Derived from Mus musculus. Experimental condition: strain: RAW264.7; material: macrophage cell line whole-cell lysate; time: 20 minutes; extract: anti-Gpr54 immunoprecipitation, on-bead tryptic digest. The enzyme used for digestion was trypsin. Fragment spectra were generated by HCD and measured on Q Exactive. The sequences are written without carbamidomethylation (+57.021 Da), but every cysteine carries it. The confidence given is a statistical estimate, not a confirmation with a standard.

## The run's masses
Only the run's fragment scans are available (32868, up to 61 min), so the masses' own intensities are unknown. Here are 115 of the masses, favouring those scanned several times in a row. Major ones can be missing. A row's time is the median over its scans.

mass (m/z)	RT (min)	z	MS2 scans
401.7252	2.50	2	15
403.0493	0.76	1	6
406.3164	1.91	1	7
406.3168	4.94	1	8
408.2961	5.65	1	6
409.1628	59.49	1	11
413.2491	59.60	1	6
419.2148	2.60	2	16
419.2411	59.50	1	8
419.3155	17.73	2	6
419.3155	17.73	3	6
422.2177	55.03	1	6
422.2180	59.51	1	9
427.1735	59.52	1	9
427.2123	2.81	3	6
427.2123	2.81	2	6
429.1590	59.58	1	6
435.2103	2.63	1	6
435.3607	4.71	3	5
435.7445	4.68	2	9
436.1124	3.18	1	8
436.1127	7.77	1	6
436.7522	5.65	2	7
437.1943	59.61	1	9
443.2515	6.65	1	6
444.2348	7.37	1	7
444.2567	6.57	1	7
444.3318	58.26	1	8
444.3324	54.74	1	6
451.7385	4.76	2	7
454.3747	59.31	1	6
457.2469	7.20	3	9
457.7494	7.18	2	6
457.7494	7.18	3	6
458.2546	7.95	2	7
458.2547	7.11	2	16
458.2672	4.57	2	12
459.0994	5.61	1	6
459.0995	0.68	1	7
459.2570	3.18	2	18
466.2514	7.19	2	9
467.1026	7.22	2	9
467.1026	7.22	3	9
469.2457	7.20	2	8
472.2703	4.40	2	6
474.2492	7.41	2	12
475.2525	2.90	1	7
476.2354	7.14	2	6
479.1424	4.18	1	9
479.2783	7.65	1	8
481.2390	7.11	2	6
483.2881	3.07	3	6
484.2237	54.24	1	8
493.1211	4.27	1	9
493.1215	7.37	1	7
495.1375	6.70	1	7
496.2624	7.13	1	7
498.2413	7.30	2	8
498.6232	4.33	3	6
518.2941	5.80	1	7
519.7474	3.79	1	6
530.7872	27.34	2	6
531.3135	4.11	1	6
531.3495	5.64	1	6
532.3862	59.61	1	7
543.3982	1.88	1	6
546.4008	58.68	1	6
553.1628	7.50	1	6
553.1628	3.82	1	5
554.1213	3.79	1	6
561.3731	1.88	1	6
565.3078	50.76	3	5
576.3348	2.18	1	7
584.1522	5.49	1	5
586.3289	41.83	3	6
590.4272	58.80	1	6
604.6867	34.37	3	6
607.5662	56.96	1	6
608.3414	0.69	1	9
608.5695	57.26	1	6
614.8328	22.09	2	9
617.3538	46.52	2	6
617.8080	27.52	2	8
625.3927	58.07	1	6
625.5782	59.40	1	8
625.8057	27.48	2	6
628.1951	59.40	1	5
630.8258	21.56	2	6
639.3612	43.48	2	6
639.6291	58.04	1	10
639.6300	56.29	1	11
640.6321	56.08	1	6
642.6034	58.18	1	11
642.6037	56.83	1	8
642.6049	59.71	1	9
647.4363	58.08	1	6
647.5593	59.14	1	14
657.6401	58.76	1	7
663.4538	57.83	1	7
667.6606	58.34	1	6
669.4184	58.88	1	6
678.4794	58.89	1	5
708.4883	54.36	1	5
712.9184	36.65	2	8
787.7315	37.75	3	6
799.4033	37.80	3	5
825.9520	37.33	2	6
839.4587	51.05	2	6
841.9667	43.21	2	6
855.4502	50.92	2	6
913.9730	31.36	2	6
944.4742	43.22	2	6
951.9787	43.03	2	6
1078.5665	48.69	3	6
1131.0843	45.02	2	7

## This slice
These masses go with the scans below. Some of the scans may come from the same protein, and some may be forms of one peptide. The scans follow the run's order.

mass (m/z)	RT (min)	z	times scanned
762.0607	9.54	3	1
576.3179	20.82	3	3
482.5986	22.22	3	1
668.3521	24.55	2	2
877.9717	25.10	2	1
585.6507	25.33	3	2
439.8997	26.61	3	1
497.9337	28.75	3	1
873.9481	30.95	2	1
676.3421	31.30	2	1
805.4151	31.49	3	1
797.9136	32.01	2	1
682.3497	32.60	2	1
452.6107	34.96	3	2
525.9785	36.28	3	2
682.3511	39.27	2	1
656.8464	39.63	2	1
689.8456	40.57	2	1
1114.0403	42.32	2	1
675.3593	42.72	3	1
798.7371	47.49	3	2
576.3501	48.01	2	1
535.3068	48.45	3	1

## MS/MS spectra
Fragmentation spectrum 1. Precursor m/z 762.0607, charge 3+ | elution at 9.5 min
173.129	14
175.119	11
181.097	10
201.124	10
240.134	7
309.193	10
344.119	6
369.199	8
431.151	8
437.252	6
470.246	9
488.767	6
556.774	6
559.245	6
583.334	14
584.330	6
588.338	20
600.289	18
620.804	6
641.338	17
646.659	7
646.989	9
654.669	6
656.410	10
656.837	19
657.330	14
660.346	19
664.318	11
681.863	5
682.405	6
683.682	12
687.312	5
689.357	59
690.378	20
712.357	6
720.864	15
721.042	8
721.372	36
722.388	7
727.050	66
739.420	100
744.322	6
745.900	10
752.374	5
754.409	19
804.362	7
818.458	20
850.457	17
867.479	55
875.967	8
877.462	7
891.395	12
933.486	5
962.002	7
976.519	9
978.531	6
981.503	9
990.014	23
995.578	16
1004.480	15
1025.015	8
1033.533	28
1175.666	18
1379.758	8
Sequences that fit: no peptide assigned

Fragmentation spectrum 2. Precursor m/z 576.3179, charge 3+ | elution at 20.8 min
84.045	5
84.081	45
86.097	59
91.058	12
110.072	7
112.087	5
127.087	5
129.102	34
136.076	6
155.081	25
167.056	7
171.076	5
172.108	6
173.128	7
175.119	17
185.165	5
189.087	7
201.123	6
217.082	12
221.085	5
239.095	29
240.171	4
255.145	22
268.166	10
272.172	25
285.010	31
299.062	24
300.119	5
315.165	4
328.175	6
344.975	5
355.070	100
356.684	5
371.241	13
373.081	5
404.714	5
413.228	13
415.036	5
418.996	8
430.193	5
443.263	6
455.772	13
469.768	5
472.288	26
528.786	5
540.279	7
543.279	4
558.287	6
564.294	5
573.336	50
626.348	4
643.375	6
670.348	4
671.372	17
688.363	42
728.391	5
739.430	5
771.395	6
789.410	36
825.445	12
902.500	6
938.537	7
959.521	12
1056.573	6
Sequences that fit:
  KGEKDIPGLTDTTVPR (confidence 0.99)
Protein: Small ribosomal subunit protein eS6 (Rps6, P62754)
Fragment matches: 84.045 [immonium E-H2O] | 84.081 [immonium K-NH3] | 86.097 [immonium L/I] | 112.087 [immonium R-NH3] | 127.087 [int(PG-CO)] | 155.081 [int(PG)] | 173.128 [int(TV-CO)] | 175.119 [y1] | 189.087 [int(TD-CO)] | 201.123 [int(TV)] | 217.082 [int(TD)] | 255.145 [y2-NH3] | 268.166 [int(IPG)] | 272.172 [y2] | 315.165 [b3] | 371.241 [y3] | 404.714 [b8-NH3++] | 413.228 [b8++] | 430.193 [int(GEKD)] | 443.263 [b4] | 469.768 [b9++] | 472.288 [y4] | 528.786 [y10++] | 540.279 [b5-H2O] | 558.287 [b5] | 573.336 [y5] | 643.375 [a6] | 670.348 [y6-H2O] | 671.372 [b6] | 688.363 [y6] | 728.391 [b14++] | 771.395 [y7-H2O] | 789.410 [y7] | 825.445 [b8] | 902.500 [y8] | 938.537 [b9] | 959.521 [y9] | 1056.573 [y10]

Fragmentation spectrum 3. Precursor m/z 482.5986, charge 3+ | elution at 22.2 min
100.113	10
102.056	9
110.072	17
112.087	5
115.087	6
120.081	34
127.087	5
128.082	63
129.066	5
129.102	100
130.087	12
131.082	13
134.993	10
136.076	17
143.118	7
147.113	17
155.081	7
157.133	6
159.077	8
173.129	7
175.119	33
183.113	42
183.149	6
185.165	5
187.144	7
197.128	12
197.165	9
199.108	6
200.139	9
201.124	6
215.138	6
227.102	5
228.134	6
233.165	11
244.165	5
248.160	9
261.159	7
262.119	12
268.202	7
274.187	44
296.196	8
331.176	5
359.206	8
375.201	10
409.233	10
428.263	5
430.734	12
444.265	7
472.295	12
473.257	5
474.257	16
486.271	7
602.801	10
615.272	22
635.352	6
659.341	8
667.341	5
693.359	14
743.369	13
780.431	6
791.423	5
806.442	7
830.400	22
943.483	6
Sequences that fit:
  KLFNLSKED[Dehydrated]DVR (confidence 0.40)
  KLFNLSKEDD[Dehydrated]VR (confidence 0.40)
Protein: Small ribosomal subunit protein eS6 (Rps6, P62754)
Fragment matches (best match): 102.056 [immonium E] | 112.087 [immonium R-NH3] | 120.081 [immonium F] | 175.119 [y1] | 274.187 [y2] | 375.201 [int(LFN)] | 486.271 [b4-NH3] | 602.801 [y10++] | 615.272 [y5] | 659.341 [y11++] | 743.369 [y6] | 830.400 [y7] | 943.483 [y8]

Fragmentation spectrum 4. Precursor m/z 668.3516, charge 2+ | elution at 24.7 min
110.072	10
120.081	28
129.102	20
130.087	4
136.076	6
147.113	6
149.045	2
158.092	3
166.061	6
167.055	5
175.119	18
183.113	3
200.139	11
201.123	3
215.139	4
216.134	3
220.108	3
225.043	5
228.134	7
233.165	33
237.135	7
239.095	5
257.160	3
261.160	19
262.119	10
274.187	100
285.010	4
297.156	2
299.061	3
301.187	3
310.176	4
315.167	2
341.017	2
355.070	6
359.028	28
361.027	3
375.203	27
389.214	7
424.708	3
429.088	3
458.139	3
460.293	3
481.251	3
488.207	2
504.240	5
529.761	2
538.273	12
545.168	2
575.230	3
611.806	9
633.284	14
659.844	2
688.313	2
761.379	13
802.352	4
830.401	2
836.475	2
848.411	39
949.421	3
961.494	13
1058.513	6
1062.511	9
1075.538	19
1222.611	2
Sequences that fit:
  LFNLSKEDDVR (confidence 0.99)
Protein: Small ribosomal subunit protein eS6 (Rps6, P62754)
Fragment matches: 120.081 [immonium F] | 158.092 [y1-NH3] | 175.119 [y1] | 183.113 [int(LS-H2O)] | 200.139 [int(NL-CO)] | 201.123 [int(LS)] | 216.134 [int(SK)] | 228.134 [int(NL)] | 233.165 [a2] | 257.160 [y2-NH3] | 261.160 [b2] | 262.119 [int(FN)] | 274.187 [y2] | 297.156 [int(NLS-H2O)] | 315.167 [int(NLS)] | 375.203 [b3] | 389.214 [y3] | 424.708 [y7++] | 481.251 [y8++] | 504.240 [y4] | 529.761 [y9-NH3++] | 538.273 [y9++] | 611.806 [y10++] | 633.284 [y5] | 761.379 [y6] | 830.401 [y7-H2O] | 848.411 [y7] | 961.494 [y8] | 1058.513 [y9-NH3] | 1062.511 [b9] | 1075.538 [y9] | 1222.611 [y10]

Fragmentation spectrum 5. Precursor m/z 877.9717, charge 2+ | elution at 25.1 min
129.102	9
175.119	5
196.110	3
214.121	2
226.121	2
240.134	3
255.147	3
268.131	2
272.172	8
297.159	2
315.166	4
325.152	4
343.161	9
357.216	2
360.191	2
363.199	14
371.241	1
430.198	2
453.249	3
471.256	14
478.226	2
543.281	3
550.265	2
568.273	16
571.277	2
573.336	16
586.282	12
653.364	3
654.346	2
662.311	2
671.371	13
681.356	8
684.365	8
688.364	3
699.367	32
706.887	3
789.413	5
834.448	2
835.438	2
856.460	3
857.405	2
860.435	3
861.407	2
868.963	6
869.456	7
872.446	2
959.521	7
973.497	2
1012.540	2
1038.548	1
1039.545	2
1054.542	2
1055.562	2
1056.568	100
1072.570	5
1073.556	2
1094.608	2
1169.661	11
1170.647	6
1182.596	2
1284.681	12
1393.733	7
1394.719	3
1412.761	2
Compared with scan 2, this peptide measures about 28.00 Da heavier. Recurring here: that scan's y1, y2, y3, y5, y6, y7, y9 and y10. Shifted by that mass: that scan's b3 to 343.161, b4 to 471.256, b5 to 586.282, b6 to 699.367.
Sequences that fit:
  [Formyl]-KGEKDIPGLTDTTVPR (confidence 0.75)
  K[Formyl]GEKDIPGLTDTTVPR (confidence 0.05)
Protein: Small ribosomal subunit protein eS6 (Rps6, P62754), if the peptide is right
Fragment matches (best match): 129.102 [a1] | 175.119 [y1] | 196.110 [b2-H2O] | 214.121 [b2] | 255.147 [y2-NH3] | 272.172 [y2] | 315.166 [a3] | 325.152 [b3-H2O] | 343.161 [b3] | 357.216 [int(KDI)] | 371.241 [y3] | 453.249 [b4-H2O] | 471.256 [b4] | 568.273 [b5-H2O] | 573.336 [y5] | 586.282 [b5] | 671.371 [a6] | 681.356 [b6-H2O] | 688.364 [y6] | 699.367 [b6] | 706.887 [y13++] | 789.413 [y7] | 835.438 [b8-H2O] | 868.963 [prec-H2O++] | 869.456 [prec-NH3++] | 959.521 [y9] | 1038.548 [y10-H2O] | 1039.545 [y10-NH3] | 1056.568 [y10] | 1169.661 [y11] | 1182.596 [b11] | 1284.681 [y12] | 1412.761 [y13]

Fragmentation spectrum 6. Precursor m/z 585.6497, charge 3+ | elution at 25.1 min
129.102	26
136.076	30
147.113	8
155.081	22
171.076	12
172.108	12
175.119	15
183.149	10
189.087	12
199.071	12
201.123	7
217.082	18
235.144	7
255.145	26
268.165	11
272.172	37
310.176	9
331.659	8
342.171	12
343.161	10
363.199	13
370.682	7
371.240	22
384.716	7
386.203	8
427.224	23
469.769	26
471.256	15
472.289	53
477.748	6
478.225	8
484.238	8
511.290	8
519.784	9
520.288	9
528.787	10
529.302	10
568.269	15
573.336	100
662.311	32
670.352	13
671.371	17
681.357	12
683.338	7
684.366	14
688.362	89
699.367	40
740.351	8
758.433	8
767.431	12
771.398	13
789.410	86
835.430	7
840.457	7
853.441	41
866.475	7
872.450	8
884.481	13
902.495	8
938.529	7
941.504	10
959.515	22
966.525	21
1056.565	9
Relative to scan 2, this peptide measures about 28.00 Da heavier. Recurring here: scan 2's y4, y5, y6, y7, y8, y9, y10 and y10++. Shifted by that mass, divided by the ion's charge: scan 2's b4 to 471.256, b6 to 699.367, b8 to 853.441, b8++ to 427.224, b9 to 966.525.
Sequences that fit:
  KGEK[Formyl]DIPGLTDTTVPR (confidence 0.55)
  [Formyl]-KGEKDIPGLTDTTVPR (confidence 0.25)
  K[Formyl]GEKDIPGLTDTTVPR (confidence 0.10)
Protein: Small ribosomal subunit protein eS6 (Rps6, P62754)
Fragment matches (best match): 155.081 [int(PG)] | 175.119 [y1] | 189.087 [int(TD-CO)] | 199.071 [int(TD-H2O)] | 201.123 [int(TV)] | 217.082 [int(TD)] | 255.145 [y2-NH3] | 268.165 [int(IPG)] | 272.172 [y2] | 343.161 [int(GEK[Formyl])] | 371.240 [y3] | 386.203 [y7-H2O++] | 427.224 [b8++] | 471.256 [b4] | 472.289 [y4] | 484.238 [int(PGLTD)] | 519.784 [y10-H2O++] | 520.288 [y10-H2O++ iso1] | 528.787 [y10++] | 568.269 [b5-H2O] | 573.336 [y5] | 670.352 [y6-H2O] | 671.371 [a6] | 681.357 [b6-H2O] | 688.362 [y6] | 699.367 [b6] | 771.398 [y7-H2O] | 789.410 [y7] | 835.430 [b8-H2O] | 853.441 [b8] | 884.481 [y8-H2O] | 902.495 [y8] | 938.529 [a9] | 941.504 [y9-H2O] | 959.515 [y9] | 966.525 [b9] | 1056.565 [y10]

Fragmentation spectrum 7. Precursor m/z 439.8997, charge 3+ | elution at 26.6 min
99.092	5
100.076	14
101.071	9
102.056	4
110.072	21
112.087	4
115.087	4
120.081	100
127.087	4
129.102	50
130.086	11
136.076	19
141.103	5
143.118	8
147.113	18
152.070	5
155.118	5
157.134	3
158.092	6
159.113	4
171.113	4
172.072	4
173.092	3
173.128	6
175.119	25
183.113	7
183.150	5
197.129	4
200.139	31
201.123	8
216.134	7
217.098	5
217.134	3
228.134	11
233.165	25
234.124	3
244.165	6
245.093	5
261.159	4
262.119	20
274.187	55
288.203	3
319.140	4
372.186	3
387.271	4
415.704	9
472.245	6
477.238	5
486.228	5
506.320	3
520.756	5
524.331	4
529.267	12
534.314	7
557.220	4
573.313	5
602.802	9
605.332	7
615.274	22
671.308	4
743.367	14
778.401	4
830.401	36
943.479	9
Sequences that fit:
  LFNLSKED[Dehydrated]DVR (confidence 0.45)
  LFNLSKEDD[Dehydrated]VR (confidence 0.45)
Protein: Small ribosomal subunit protein eS6 (Rps6, P62754)
Fragment matches (best match): 102.056 [immonium E] | 112.087 [immonium R-NH3] | 120.081 [immonium F] | 158.092 [y1-NH3] | 173.128 [int(LS-CO)] | 175.119 [y1] | 183.113 [int(LS-H2O)] | 200.139 [int(NL-CO)] | 201.123 [int(LS)] | 216.134 [int(SK)] | 228.134 [int(NL)] | 233.165 [a2] | 234.124 [int(FN-CO)] | 261.159 [b2] | 262.119 [int(FN)] | 274.187 [y2] | 372.186 [y6++] | 415.704 [y7++] | 472.245 [y8++] | 486.228 [y4] | 520.756 [y9-NH3++] | 529.267 [y9++] | 602.802 [y10++] | 615.274 [y5] | 743.367 [y6] | 830.401 [y7] | 943.479 [y8]

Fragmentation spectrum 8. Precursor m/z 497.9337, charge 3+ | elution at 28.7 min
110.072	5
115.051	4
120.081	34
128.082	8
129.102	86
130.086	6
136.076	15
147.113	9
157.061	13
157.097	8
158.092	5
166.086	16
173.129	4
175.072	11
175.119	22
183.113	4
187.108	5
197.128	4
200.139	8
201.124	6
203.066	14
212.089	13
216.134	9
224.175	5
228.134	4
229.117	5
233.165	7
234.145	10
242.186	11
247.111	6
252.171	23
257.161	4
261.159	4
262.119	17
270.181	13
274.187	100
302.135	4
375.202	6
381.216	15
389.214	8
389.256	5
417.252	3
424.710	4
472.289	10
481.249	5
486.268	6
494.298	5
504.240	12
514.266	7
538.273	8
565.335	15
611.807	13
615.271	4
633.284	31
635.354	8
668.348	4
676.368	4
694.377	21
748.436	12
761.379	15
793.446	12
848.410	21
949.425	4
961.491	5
Compared with scan 4, this peptide measures about 156.09 Da heavier. Shared peaks include scan 4's y5, y6, y7, y7++, y8, y8++, y9++ and y10++. Moved by the same mass: that scan's b2 to 417.252 (b3 here).
Sequences that fit:
  [Formyl]-KLFNLSKEDDVR (confidence 0.85)
Protein: Small ribosomal subunit protein eS6 (Rps6, P62754)
Fragment matches: 120.081 [immonium F] | 129.102 [a1] | 157.097 [b1] | 158.092 [y1-NH3] | 173.129 [int(LS-CO)] | 175.119 [y1] | 183.113 [int(LS-H2O)] | 200.139 [int(NL-CO)] | 201.124 [int(LS)] | 216.134 [int(SK)] | 228.134 [int(NL)] | 233.165 [int(LF-CO)] | 242.186 [a2] | 252.171 [b2-H2O] | 257.161 [y2-NH3] | 261.159 [int(LF)] | 262.119 [int(FN)] | 270.181 [b2] | 274.187 [y2] | 375.202 [int(LFN)] | 389.214 [y3] | 389.256 [a3] | 417.252 [b3] | 424.710 [y7++] | 481.249 [y8++] | 486.268 [b8-NH3++] | 504.240 [y4] | 514.266 [b4-NH3] | 538.273 [y9++] | 611.807 [y10++] | 615.271 [y5-H2O] | 633.284 [y5] | 668.348 [y11++] | 761.379 [y6] | 848.410 [y7] | 961.491 [y8]

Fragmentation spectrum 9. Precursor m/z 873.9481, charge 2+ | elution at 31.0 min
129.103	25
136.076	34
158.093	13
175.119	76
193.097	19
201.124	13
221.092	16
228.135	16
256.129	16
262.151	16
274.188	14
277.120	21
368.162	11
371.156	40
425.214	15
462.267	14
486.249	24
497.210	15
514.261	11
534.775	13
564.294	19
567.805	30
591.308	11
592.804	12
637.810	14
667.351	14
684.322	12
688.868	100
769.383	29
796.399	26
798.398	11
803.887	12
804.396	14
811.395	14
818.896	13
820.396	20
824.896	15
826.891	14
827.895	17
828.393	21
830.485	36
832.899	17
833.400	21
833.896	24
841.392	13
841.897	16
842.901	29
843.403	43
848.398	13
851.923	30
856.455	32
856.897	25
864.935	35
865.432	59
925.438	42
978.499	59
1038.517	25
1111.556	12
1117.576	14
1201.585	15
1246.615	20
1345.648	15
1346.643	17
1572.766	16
Sequences that fit:
  [Formyl]-NLDIERPTYTNLNR (confidence 0.25)
Protein: Tubulin alpha-1C chain (Tuba1c, P68373) (or a close relative), if the peptide is right
Fragment matches: 136.076 [immonium Y] | 158.093 [y1-NH3] | 175.119 [y1] | 228.135 [a2] | 256.129 [b2] | 371.156 [b3] | 514.261 [int(DIER)] | 567.805 [y9++] | 688.868 [y11++] | 769.383 [b6] | 864.935 [prec-H2O++] | 865.432 [prec-NH3++] | 978.499 [y8] | 1117.576 [y9-NH3] | 1246.615 [y10-NH3] | 1345.648 [b11] | 1346.643 [b11 iso1] | 1572.766 [b13]

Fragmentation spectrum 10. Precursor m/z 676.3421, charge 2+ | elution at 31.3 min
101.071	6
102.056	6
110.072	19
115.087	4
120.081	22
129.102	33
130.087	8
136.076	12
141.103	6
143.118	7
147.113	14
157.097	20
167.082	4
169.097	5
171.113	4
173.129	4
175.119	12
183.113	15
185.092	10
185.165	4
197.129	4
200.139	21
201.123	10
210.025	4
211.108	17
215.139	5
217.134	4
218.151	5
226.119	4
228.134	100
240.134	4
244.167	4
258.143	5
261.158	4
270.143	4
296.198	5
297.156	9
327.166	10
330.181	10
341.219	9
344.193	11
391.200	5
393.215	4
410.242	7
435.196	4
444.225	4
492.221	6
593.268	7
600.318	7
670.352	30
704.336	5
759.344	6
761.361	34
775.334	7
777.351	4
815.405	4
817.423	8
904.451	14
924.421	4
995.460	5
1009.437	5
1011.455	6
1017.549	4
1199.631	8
Sequences that fit:
  LNISFP[Oxidation]ATGCQK (confidence 0.70)
Protein: Small ribosomal subunit protein eS6 (Rps6, P62754), if the peptide is right
Fragment matches: 101.071 [immonium Q] | 120.081 [immonium F] | 129.102 [y1-H2O] | 130.087 [y1-NH3] | 147.113 [y1] | 157.097 [int(P[Oxidation]A-CO)] | 173.129 [int(IS-CO)] | 183.113 [int(IS-H2O)] | 185.092 [int(P[Oxidation]A)] | 200.139 [a2] | 201.123 [int(IS)] | 211.108 [b2-NH3] | 228.134 [b2] | 258.143 [y2-NH3] | 341.219 [b3] | 410.242 [b4-H2O] | 435.196 [y3] | 492.221 [y4] | 593.268 [y5] | 670.352 [b6-H2O] | 759.344 [y7-H2O] | 777.351 [y7] | 924.421 [y8] | 1011.455 [y9]

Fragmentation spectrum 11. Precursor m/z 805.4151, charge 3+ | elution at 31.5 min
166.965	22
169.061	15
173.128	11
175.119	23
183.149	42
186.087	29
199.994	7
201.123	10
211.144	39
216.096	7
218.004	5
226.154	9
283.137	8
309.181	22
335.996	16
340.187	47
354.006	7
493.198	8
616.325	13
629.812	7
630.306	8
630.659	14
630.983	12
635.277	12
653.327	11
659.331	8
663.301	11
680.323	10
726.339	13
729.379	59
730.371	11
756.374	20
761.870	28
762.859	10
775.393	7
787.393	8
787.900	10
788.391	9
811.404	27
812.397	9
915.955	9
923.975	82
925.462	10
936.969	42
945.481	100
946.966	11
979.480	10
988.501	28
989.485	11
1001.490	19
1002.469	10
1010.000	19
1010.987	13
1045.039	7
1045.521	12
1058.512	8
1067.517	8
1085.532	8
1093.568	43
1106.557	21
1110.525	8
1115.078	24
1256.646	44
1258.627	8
Sequences that fit:
  GQPLEPK[Carbamyl]VYTMGPPREELSSR (confidence 0.30)
  [Carbamyl]-GQPLEPKVYTMGPPREELSSR (confidence 0.05)
Fragment matches (best match): 169.061 [b2-NH3] | 175.119 [y1] | 186.087 [b2] | 283.137 [b3] | 340.187 [int(PLE)] | 629.812 [y11++] | 761.870 [y13++] | 811.404 [y14++] | 936.969 [y16-NH3++] | 945.481 [y16++] | 1001.490 [y17-NH3++] | 1010.000 [y17++] | 1106.557 [y19-NH3++] | 1115.078 [y19++] | 1258.627 [y11]

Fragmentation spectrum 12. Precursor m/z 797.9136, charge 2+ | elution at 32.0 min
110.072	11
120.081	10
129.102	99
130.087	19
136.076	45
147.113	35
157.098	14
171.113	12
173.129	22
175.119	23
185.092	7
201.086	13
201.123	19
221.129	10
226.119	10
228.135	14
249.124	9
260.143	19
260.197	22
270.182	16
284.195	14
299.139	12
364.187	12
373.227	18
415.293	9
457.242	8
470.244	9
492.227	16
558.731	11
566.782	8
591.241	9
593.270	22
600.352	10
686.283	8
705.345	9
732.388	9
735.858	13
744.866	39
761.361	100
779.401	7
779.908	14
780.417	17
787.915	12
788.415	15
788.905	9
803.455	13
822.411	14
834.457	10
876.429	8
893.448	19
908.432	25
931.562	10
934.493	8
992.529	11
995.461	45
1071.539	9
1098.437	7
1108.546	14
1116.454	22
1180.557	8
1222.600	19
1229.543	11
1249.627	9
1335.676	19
Sequences that fit:
  MKLNISFPATGCQK (confidence 0.99)
Protein: Small ribosomal subunit protein eS6 (Rps6, P62754)
Fragment matches: 120.081 [immonium F] | 129.102 [y1-H2O] | 130.087 [y1-NH3] | 147.113 [y1] | 260.143 [b2] | 373.227 [b3] | 470.244 [b4-NH3] | 492.227 [y4] | 593.270 [y5] | 600.352 [b5] | 732.388 [y13++] | 761.361 [y7] | 788.905 [prec-H2O++] | 834.457 [b7] | 908.432 [y8] | 995.461 [y9] | 1108.546 [y10] | 1222.600 [y11] | 1335.676 [y12]

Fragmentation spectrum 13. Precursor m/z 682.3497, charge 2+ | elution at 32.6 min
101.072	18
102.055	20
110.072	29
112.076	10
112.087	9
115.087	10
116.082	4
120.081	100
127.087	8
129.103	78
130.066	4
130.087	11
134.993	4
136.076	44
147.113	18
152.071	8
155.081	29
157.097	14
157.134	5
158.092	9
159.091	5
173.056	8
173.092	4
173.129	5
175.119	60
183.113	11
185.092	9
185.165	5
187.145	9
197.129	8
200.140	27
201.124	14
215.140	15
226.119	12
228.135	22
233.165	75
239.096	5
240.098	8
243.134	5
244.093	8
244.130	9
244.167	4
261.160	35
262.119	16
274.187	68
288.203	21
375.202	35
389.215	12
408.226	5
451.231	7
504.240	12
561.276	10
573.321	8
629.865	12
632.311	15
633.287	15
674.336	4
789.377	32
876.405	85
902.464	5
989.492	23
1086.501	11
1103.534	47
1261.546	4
Against scan 4, this peptide measures about 28.00 Da heavier. Recurring here: scan 4's b2, b3, y1, y2, y3, y4 and y5. Moved by the same mass: that scan's y6 to 789.377, y7 to 876.405, y8 to 989.492, y9 to 1103.534.
Sequences that fit:
  LFNLSK[Formyl]EDDVR (confidence 0.90)
Protein: Small ribosomal subunit protein eS6 (Rps6, P62754)
Fragment matches: 102.055 [immonium E] | 112.087 [immonium R-NH3] | 120.081 [immonium F] | 158.092 [y1-NH3] | 173.129 [int(LS-CO)] | 175.119 [y1] | 183.113 [int(LS-H2O)] | 200.140 [int(NL-CO)] | 201.124 [int(LS)] | 226.119 [int(SK[Formyl]-H2O)] | 228.135 [int(NL)] | 233.165 [a2] | 244.130 [int(SK[Formyl])] | 261.160 [b2] | 262.119 [int(FN)] | 274.187 [y2] | 375.202 [b3] | 389.215 [y3] | 504.240 [y4] | 633.287 [y5] | 789.377 [y6] | 876.405 [y7] | 989.492 [y8] | 1086.501 [y9-NH3] | 1103.534 [y9]

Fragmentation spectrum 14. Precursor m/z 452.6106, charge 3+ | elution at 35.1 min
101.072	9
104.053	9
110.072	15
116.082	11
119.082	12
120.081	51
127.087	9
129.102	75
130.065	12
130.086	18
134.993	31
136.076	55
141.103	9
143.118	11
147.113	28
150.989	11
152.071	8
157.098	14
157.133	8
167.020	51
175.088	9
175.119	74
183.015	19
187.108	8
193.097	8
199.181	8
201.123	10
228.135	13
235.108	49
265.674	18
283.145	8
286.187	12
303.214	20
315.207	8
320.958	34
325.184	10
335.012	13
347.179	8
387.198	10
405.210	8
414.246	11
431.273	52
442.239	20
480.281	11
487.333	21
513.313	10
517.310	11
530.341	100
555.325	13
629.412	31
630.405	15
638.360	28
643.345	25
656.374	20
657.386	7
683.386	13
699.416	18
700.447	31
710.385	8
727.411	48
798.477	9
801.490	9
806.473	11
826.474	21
Sequences that fit:
  AVRLSEAVVARGK (confidence 0.90)
Protein: N-terminal amino-acid N(alpha)-acetyltransferase NatA (Naa10, B1AUZ1)
Fragment matches: 129.102 [y1-H2O] | 130.086 [y1-NH3] | 143.118 [a2] | 147.113 [y1] | 187.108 [y2-NH3] | 265.674 [y5++] | 315.207 [y6++] | 414.246 [y4-NH3] | 431.273 [y4] | 513.313 [y5-NH3] | 530.341 [y5] | 629.412 [y6] | 638.360 [b6-H2O] | 656.374 [b6] | 699.416 [a7] | 700.447 [y7] | 710.385 [b7-NH3] | 727.411 [b7] | 826.474 [b8]

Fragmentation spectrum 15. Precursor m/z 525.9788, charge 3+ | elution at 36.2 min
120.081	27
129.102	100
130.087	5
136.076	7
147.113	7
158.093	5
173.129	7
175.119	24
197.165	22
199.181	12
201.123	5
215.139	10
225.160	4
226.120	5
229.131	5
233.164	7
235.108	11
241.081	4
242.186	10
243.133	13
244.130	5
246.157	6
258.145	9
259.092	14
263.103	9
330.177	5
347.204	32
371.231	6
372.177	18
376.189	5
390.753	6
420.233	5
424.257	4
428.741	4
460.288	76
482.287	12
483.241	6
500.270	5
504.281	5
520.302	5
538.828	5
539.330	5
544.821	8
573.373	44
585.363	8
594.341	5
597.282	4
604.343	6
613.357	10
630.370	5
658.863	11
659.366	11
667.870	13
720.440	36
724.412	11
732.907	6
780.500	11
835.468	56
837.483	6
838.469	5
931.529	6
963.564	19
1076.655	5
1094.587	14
Sequences that fit:
  KIEEIKDFLLTAR (confidence 0.99)
Protein: Large ribosomal subunit protein eL38 (Rpl38, Q9JJI8)
Fragment matches: 120.081 [immonium F] | 158.093 [y1-NH3] | 175.119 [y1] | 215.139 [int(LT)] | 225.160 [b2-NH3] | 229.131 [y2-NH3] | 235.108 [int(DF-CO)] | 241.081 [int(EE-H2O)] | 242.186 [b2] | 243.133 [int(IE)] | 244.130 [int(KD)] | 246.157 [y2] | 259.092 [int(EE)] | 263.103 [int(DF)] | 330.177 [y3-NH3] | 347.204 [y3] | 371.231 [b3] | 372.177 [int(IEE)] | 376.189 [int(DFL)] | 420.233 [b7-NH3++] | 428.741 [b7++] | 460.288 [y4] | 482.287 [y8++] | 483.241 [b4-NH3] | 500.270 [b4] | 504.281 [int(IKDF)] | 520.302 [prec-NH3+++] | 538.828 [y9++] | 539.330 [y9++ iso1] | 573.373 [y5] | 585.363 [a5] | 594.341 [y10-H2O++] | 613.357 [b5] | 658.863 [y11-H2O++] | 659.366 [y11-H2O++ iso1] | 667.870 [y11++] | 720.440 [y6] | 724.412 [y12++] | 835.468 [y7] | 838.469 [b7-H2O] | 963.564 [y8] | 1076.655 [y9]

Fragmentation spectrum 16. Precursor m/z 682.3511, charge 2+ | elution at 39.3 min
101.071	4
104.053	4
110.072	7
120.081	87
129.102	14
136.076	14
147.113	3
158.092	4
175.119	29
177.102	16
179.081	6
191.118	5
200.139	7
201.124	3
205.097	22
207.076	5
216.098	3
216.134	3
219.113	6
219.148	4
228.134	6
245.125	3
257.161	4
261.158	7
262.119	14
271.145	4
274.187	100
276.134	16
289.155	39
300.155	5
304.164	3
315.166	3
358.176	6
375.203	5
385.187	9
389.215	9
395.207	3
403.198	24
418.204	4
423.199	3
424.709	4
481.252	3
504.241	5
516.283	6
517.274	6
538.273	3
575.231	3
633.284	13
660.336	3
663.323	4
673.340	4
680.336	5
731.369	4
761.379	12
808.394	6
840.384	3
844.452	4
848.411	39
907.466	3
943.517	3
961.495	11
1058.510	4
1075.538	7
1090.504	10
Same precursor as scan 13, but 7 min later. A modification may sit on another residue here, which would move the fragments between the two sites. Recurring here: scan 13's y1, y2, y3, y4 and y5.
Sequences that fit:
  [Formyl]-LFNLSKEDDVR (confidence 0.75)
Protein: Small ribosomal subunit protein eS6 (Rps6, P62754), if the peptide is right
Fragment matches: 120.081 [immonium F] | 158.092 [y1-NH3] | 175.119 [y1] | 200.139 [int(NL-CO)] | 201.124 [int(LS)] | 216.134 [int(SK)] | 228.134 [int(NL)] | 257.161 [y2-NH3] | 261.158 [a2] | 262.119 [int(FN)] | 271.145 [b2-H2O] | 274.187 [y2] | 289.155 [b2] | 315.166 [int(NLS)] | 375.203 [a3] | 385.187 [b3-H2O] | 389.215 [y3] | 403.198 [b3] | 424.709 [y7++] | 481.252 [y8++] | 504.241 [y4] | 516.283 [b4] | 538.273 [y9++] | 633.284 [y5] | 673.340 [prec-H2O++] | 761.379 [y6] | 848.411 [y7] | 961.495 [y8] | 1058.510 [y9-NH3] | 1075.538 [y9] | 1090.504 [b9]

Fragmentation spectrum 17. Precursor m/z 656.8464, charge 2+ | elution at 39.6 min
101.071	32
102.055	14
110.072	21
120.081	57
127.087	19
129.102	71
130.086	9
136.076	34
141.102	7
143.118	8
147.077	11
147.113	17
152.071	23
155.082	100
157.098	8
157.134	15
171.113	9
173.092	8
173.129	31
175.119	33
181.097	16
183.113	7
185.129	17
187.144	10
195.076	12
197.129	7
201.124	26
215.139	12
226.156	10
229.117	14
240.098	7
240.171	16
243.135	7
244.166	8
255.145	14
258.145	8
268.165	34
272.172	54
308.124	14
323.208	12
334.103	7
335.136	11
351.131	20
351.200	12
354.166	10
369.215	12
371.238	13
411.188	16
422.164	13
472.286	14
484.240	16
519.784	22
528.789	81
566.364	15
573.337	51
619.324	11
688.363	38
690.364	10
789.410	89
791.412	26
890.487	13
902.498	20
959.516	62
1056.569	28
Compared with scan 2, the neutral mass is about 414.25 Da lighter. Shared peaks include that scan's y4, y5, y6, y7, y8, y9, y10 and y10++. Shifted by that mass: scan 2's b8 to 411.188 (b4 here).
Sequences that fit:
  [Formyl]-DIPGLTDTTVPR (confidence 0.90)
Protein: Small ribosomal subunit protein eS6 (Rps6, P62754)
Fragment matches: 175.119 [y1] | 229.117 [a2] | 255.145 [y2-NH3] | 268.165 [int(IPG)] | 272.172 [y2] | 354.166 [b3] | 369.215 [int(PGLT)] | 371.238 [y3] | 411.188 [b4] | 472.286 [y4] | 484.240 [int(PGLTD)] | 519.784 [y10-H2O++] | 528.789 [y10++] | 573.337 [y5] | 688.363 [y6] | 789.410 [y7] | 902.498 [y8] | 959.516 [y9] | 1056.569 [y10]

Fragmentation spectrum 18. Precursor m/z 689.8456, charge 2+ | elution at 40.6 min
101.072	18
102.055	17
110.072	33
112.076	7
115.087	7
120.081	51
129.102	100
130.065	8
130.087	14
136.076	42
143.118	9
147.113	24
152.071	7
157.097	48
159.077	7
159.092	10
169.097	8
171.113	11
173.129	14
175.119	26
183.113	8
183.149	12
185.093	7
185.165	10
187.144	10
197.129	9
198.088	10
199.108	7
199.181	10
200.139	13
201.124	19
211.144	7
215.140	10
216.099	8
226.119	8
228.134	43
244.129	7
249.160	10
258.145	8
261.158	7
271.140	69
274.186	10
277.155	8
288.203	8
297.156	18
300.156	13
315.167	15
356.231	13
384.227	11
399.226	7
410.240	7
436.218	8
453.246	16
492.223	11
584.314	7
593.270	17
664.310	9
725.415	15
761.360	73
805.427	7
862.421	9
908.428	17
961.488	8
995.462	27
Against scan 12, the neutral mass is about 216.14 Da lighter. Shared peaks include that scan's y1, y4, y5, y7, y8 and y9.
Sequences that fit:
  [Carbamyl]-LNISFPATGCQK (confidence 0.90)
Protein: Small ribosomal subunit protein eS6 (Rps6, P62754)
Fragment matches: 101.072 [immonium Q] | 120.081 [immonium F] | 129.102 [a1] | 130.087 [y1-NH3] | 147.113 [y1] | 157.097 [b1] | 159.077 [int(TG)] | 169.097 [int(PA)] | 173.129 [int(IS-CO)] | 183.113 [int(IS-H2O)] | 200.139 [int(NI-CO)] | 201.124 [int(IS)] | 228.134 [int(NI)] | 258.145 [y2-NH3] | 271.140 [b2] | 297.156 [int(NIS-H2O)] | 315.167 [int(NIS)] | 356.231 [a3] | 384.227 [b3] | 453.246 [b4-H2O] | 492.223 [y4] | 593.270 [y5] | 664.310 [y6] | 761.360 [y7] | 908.428 [y8] | 995.462 [y9]

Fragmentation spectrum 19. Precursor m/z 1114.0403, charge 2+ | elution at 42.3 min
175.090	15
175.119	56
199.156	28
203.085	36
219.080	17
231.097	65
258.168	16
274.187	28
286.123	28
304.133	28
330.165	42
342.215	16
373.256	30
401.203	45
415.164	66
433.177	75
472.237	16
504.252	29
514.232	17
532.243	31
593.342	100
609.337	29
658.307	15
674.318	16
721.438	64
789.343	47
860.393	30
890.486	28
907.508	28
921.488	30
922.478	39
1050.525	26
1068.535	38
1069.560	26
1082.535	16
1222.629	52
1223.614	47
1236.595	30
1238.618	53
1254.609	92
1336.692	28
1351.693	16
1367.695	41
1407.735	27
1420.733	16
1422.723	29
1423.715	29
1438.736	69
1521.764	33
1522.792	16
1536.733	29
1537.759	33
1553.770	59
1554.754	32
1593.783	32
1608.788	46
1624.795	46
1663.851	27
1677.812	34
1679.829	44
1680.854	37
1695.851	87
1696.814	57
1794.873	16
Sequences that fit:
  MATEVAADALGEEW[Dioxidation]KGYVVR (confidence 0.45)
Protein: Small ribosomal subunit protein eS6 (Rps6, P62754), if the peptide is right
Fragment matches: 175.090 [a2] | 175.119 [y1] | 203.085 [b2] | 231.097 [int(TE)] | 274.187 [y2] | 286.123 [b3-H2O] | 304.133 [b3] | 330.165 [int(TEV)] | 373.256 [y3] | 401.203 [int(ATEV)] | 415.164 [b4-H2O] | 433.177 [b4] | 504.252 [a5] | 514.232 [b5-H2O] | 532.243 [b5] | 593.342 [y5] | 674.318 [b7] | 721.438 [y6] | 789.343 [b8] | 860.393 [b9] | 922.478 [y7-NH3] | 1050.525 [y8-H2O] | 1068.535 [y8] | 1236.595 [y10-H2O] | 1254.609 [y10] | 1367.695 [y11] | 1420.733 [y12-H2O] | 1438.736 [y12] | 1536.733 [y13-NH3] | 1553.770 [y13] | 1624.795 [y14] | 1677.812 [y15-H2O] | 1695.851 [y15]

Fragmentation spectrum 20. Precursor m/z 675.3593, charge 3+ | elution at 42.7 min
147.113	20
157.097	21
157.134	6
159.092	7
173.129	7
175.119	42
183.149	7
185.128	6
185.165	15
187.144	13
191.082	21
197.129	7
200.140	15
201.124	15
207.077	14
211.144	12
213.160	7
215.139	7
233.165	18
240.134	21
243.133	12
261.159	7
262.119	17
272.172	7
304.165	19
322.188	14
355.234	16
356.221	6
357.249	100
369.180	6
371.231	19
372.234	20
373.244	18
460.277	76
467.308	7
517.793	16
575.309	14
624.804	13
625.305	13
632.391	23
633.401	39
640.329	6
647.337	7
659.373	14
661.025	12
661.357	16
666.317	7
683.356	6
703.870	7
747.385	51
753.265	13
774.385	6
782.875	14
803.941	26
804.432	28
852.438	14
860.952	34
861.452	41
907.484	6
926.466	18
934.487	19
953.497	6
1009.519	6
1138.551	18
Sequences that fit:
  [Carbamyl]-LFNLSKEDDVRQYVVR (confidence 0.85)
Protein: Small ribosomal subunit protein eS6 (Rps6, P62754)
Fragment matches: 157.097 [b1] | 175.119 [y1] | 304.165 [b2] | 460.277 [y7++] | 517.793 [y8++] | 575.309 [y9++] | 703.870 [y11++] | 747.385 [y12++] | 852.438 [y14-NH3++] | 860.952 [y14++] | 861.452 [y14++ iso1] | 934.487 [y15++]

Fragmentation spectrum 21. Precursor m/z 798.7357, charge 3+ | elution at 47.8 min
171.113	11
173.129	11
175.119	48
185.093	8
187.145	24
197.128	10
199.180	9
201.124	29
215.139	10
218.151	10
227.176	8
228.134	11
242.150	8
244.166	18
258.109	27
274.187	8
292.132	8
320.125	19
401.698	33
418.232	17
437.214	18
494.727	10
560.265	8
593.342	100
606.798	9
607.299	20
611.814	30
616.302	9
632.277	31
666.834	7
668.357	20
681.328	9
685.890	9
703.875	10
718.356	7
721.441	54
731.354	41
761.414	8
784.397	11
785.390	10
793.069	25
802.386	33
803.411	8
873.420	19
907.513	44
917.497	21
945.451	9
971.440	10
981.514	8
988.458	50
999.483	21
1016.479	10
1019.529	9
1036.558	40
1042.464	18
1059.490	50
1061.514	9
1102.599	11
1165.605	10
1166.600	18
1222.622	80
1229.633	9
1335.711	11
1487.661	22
Sequences that fit:
  [Carbamyl]-RMATEVAADALGEEWKGYVVR (confidence 0.60)
Protein: Small ribosomal subunit protein eS6 (Rps6, P62754), if the peptide is right
Fragment matches: 171.113 [int(VA)] | 175.119 [y1] | 242.150 [int(VAA)] | 258.109 [int(AAD)] | 274.187 [y2] | 401.698 [b7++] | 437.214 [b8++] | 494.727 [b9++] | 593.342 [y5] | 606.798 [b12-NH3++] | 611.814 [y10++] | 632.277 [b5] | 668.357 [y11++] | 703.875 [y12++] | 721.441 [y6] | 731.354 [b6] | 793.069 [prec-NH3+++] | 802.386 [b7] | 873.420 [b8] | 907.513 [y7] | 971.440 [b9-NH3] | 988.458 [b9] | 1019.529 [y8-NH3] | 1036.558 [y8] | 1042.464 [b10-NH3] | 1059.490 [b10] | 1165.605 [y9] | 1222.622 [y10] | 1335.711 [y11] | 1487.661 [b14]

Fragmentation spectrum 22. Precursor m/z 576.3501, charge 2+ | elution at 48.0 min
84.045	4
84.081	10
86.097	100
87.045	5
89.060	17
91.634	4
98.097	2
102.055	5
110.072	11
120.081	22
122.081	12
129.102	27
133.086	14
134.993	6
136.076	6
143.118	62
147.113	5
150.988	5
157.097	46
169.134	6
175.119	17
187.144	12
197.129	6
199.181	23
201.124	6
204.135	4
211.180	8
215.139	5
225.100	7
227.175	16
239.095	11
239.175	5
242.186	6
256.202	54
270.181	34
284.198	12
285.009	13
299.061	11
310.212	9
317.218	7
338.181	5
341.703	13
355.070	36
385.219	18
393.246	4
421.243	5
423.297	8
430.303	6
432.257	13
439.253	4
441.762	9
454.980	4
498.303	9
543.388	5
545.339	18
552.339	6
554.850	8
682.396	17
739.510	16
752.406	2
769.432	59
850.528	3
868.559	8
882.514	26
Sequences that fit:
  [Carbamyl]-LLISHLSGIR (confidence 0.85)
Protein: Serine beta-lactamase-like protein LACTB, mitochondrial (Lactb, Q9EP89)
Fragment matches: 86.097 [immonium L/I] | 110.072 [immonium H] | 129.102 [a1] | 157.097 [b1] | 175.119 [y1] | 199.181 [int(LI-CO)] | 201.124 [int(IS)] | 225.100 [int(SH)] | 227.175 [int(LI)] | 242.186 [a2] | 270.181 [b2] | 338.181 [int(ISH)] | 341.703 [y6++] | 385.219 [y7++] | 432.257 [y4] | 441.762 [y8++] | 498.303 [y9++] | 545.339 [y5] | 682.396 [y6] | 752.406 [y7-NH3] | 769.432 [y7] | 882.514 [y8]

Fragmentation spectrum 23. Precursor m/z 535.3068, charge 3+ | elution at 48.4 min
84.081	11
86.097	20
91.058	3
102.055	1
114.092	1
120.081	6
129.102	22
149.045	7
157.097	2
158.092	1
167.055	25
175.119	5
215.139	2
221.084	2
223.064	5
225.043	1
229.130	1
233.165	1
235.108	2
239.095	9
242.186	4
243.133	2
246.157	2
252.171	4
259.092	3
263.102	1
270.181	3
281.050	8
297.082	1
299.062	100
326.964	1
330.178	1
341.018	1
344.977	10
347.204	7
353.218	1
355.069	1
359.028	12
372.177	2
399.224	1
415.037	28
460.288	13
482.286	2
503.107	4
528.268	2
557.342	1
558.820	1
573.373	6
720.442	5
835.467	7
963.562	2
Relative to scan 15, this peptide measures about 27.98 Da heavier. The peaks in common include scan 15's y2, y3, y4, y5, y6, y7, y8 and y8++. Moved by the same mass: scan 15's b3 to 399.224, b4 to 528.268.
Sequences that fit:
  [Formyl]-KIEEIKDFLLTAR (confidence 0.75)
Protein: Large ribosomal subunit protein eL38 (Rpl38, Q9JJI8), if the peptide is right
Fragment matches: 84.081 [immonium K-NH3] | 86.097 [immonium L/I] | 102.055 [immonium E] | 120.081 [immonium F] | 129.102 [a1] | 157.097 [b1] | 158.092 [y1-NH3] | 175.119 [y1] | 229.130 [y2-NH3] | 242.186 [a2] | 246.157 [y2] | 252.171 [b2-H2O] | 270.181 [b2] | 330.178 [y3-NH3] | 347.204 [y3] | 372.177 [int(IEE)] | 399.224 [b3] | 460.288 [y4] | 482.286 [y8++] | 528.268 [b4] | 573.373 [y5] | 720.442 [y6] | 835.467 [y7] | 963.562 [y8]

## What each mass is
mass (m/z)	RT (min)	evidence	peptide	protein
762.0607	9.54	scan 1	unknown	-
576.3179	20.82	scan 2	KGEKDIPGLTDTTVPR	Rps6
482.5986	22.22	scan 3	KLFNLSKED[Dehydrated]DVR (site uncertain)	Rps6
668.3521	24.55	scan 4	LFNLSKEDDVR	Rps6
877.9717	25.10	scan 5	[Formyl]-KGEKDIPGLTDTTVPR (uncertain)	Rps6, if the peptide is right
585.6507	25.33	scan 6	KGEK[Formyl]DIPGLTDTTVPR (site uncertain)	Rps6
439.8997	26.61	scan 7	LFNLSKED[Dehydrated]DVR (site uncertain)	Rps6
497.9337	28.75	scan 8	[Formyl]-KLFNLSKEDDVR	Rps6
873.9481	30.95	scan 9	[Formyl]-NLDIERPTYTNLNR (only a guess)	Tuba1c (or a close relative), if the peptide is right
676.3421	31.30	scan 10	LNISFP[Oxidation]ATGCQK (uncertain)	Rps6, if the peptide is right
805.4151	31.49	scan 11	GQPLEPK[Carbamyl]VYTMGPPREELSSR (only a guess)	-
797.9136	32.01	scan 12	MKLNISFPATGCQK	Rps6
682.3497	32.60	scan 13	LFNLSK[Formyl]EDDVR	Rps6
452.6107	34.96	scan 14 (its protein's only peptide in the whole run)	AVRLSEAVVARGK	Naa10 (rests on one peptide)
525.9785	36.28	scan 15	KIEEIKDFLLTAR	Rpl38
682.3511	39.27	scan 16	[Formyl]-LFNLSKEDDVR (uncertain)	Rps6, if the peptide is right
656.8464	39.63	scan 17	[Formyl]-DIPGLTDTTVPR	Rps6
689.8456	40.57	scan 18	[Carbamyl]-LNISFPATGCQK	Rps6
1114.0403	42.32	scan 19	MATEVAADALGEEW[Dioxidation]KGYVVR (only a guess)	Rps6, if the peptide is right
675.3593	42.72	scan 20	[Carbamyl]-LFNLSKEDDVRQYVVR	Rps6
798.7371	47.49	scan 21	[Carbamyl]-RMATEVAADALGEEWKGYVVR (uncertain)	Rps6, if the peptide is right
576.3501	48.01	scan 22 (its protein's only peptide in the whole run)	[Carbamyl]-LLISHLSGIR	Lactb (rests on one peptide)
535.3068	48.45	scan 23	[Formyl]-KIEEIKDFLLTAR (uncertain)	Rpl38, if the peptide is right

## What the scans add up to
- Scans 2, 3, 4, 6, 7, 8, 12, 13, 17, 18 and 20: 7 peptides of Small ribosomal subunit protein eS6 (Rps6, P62754). These scans cover residues 1-14, 116-131 and 143-159 of its 249 residues. Scans 5, 10, 16, 19 and 21 may belong here too.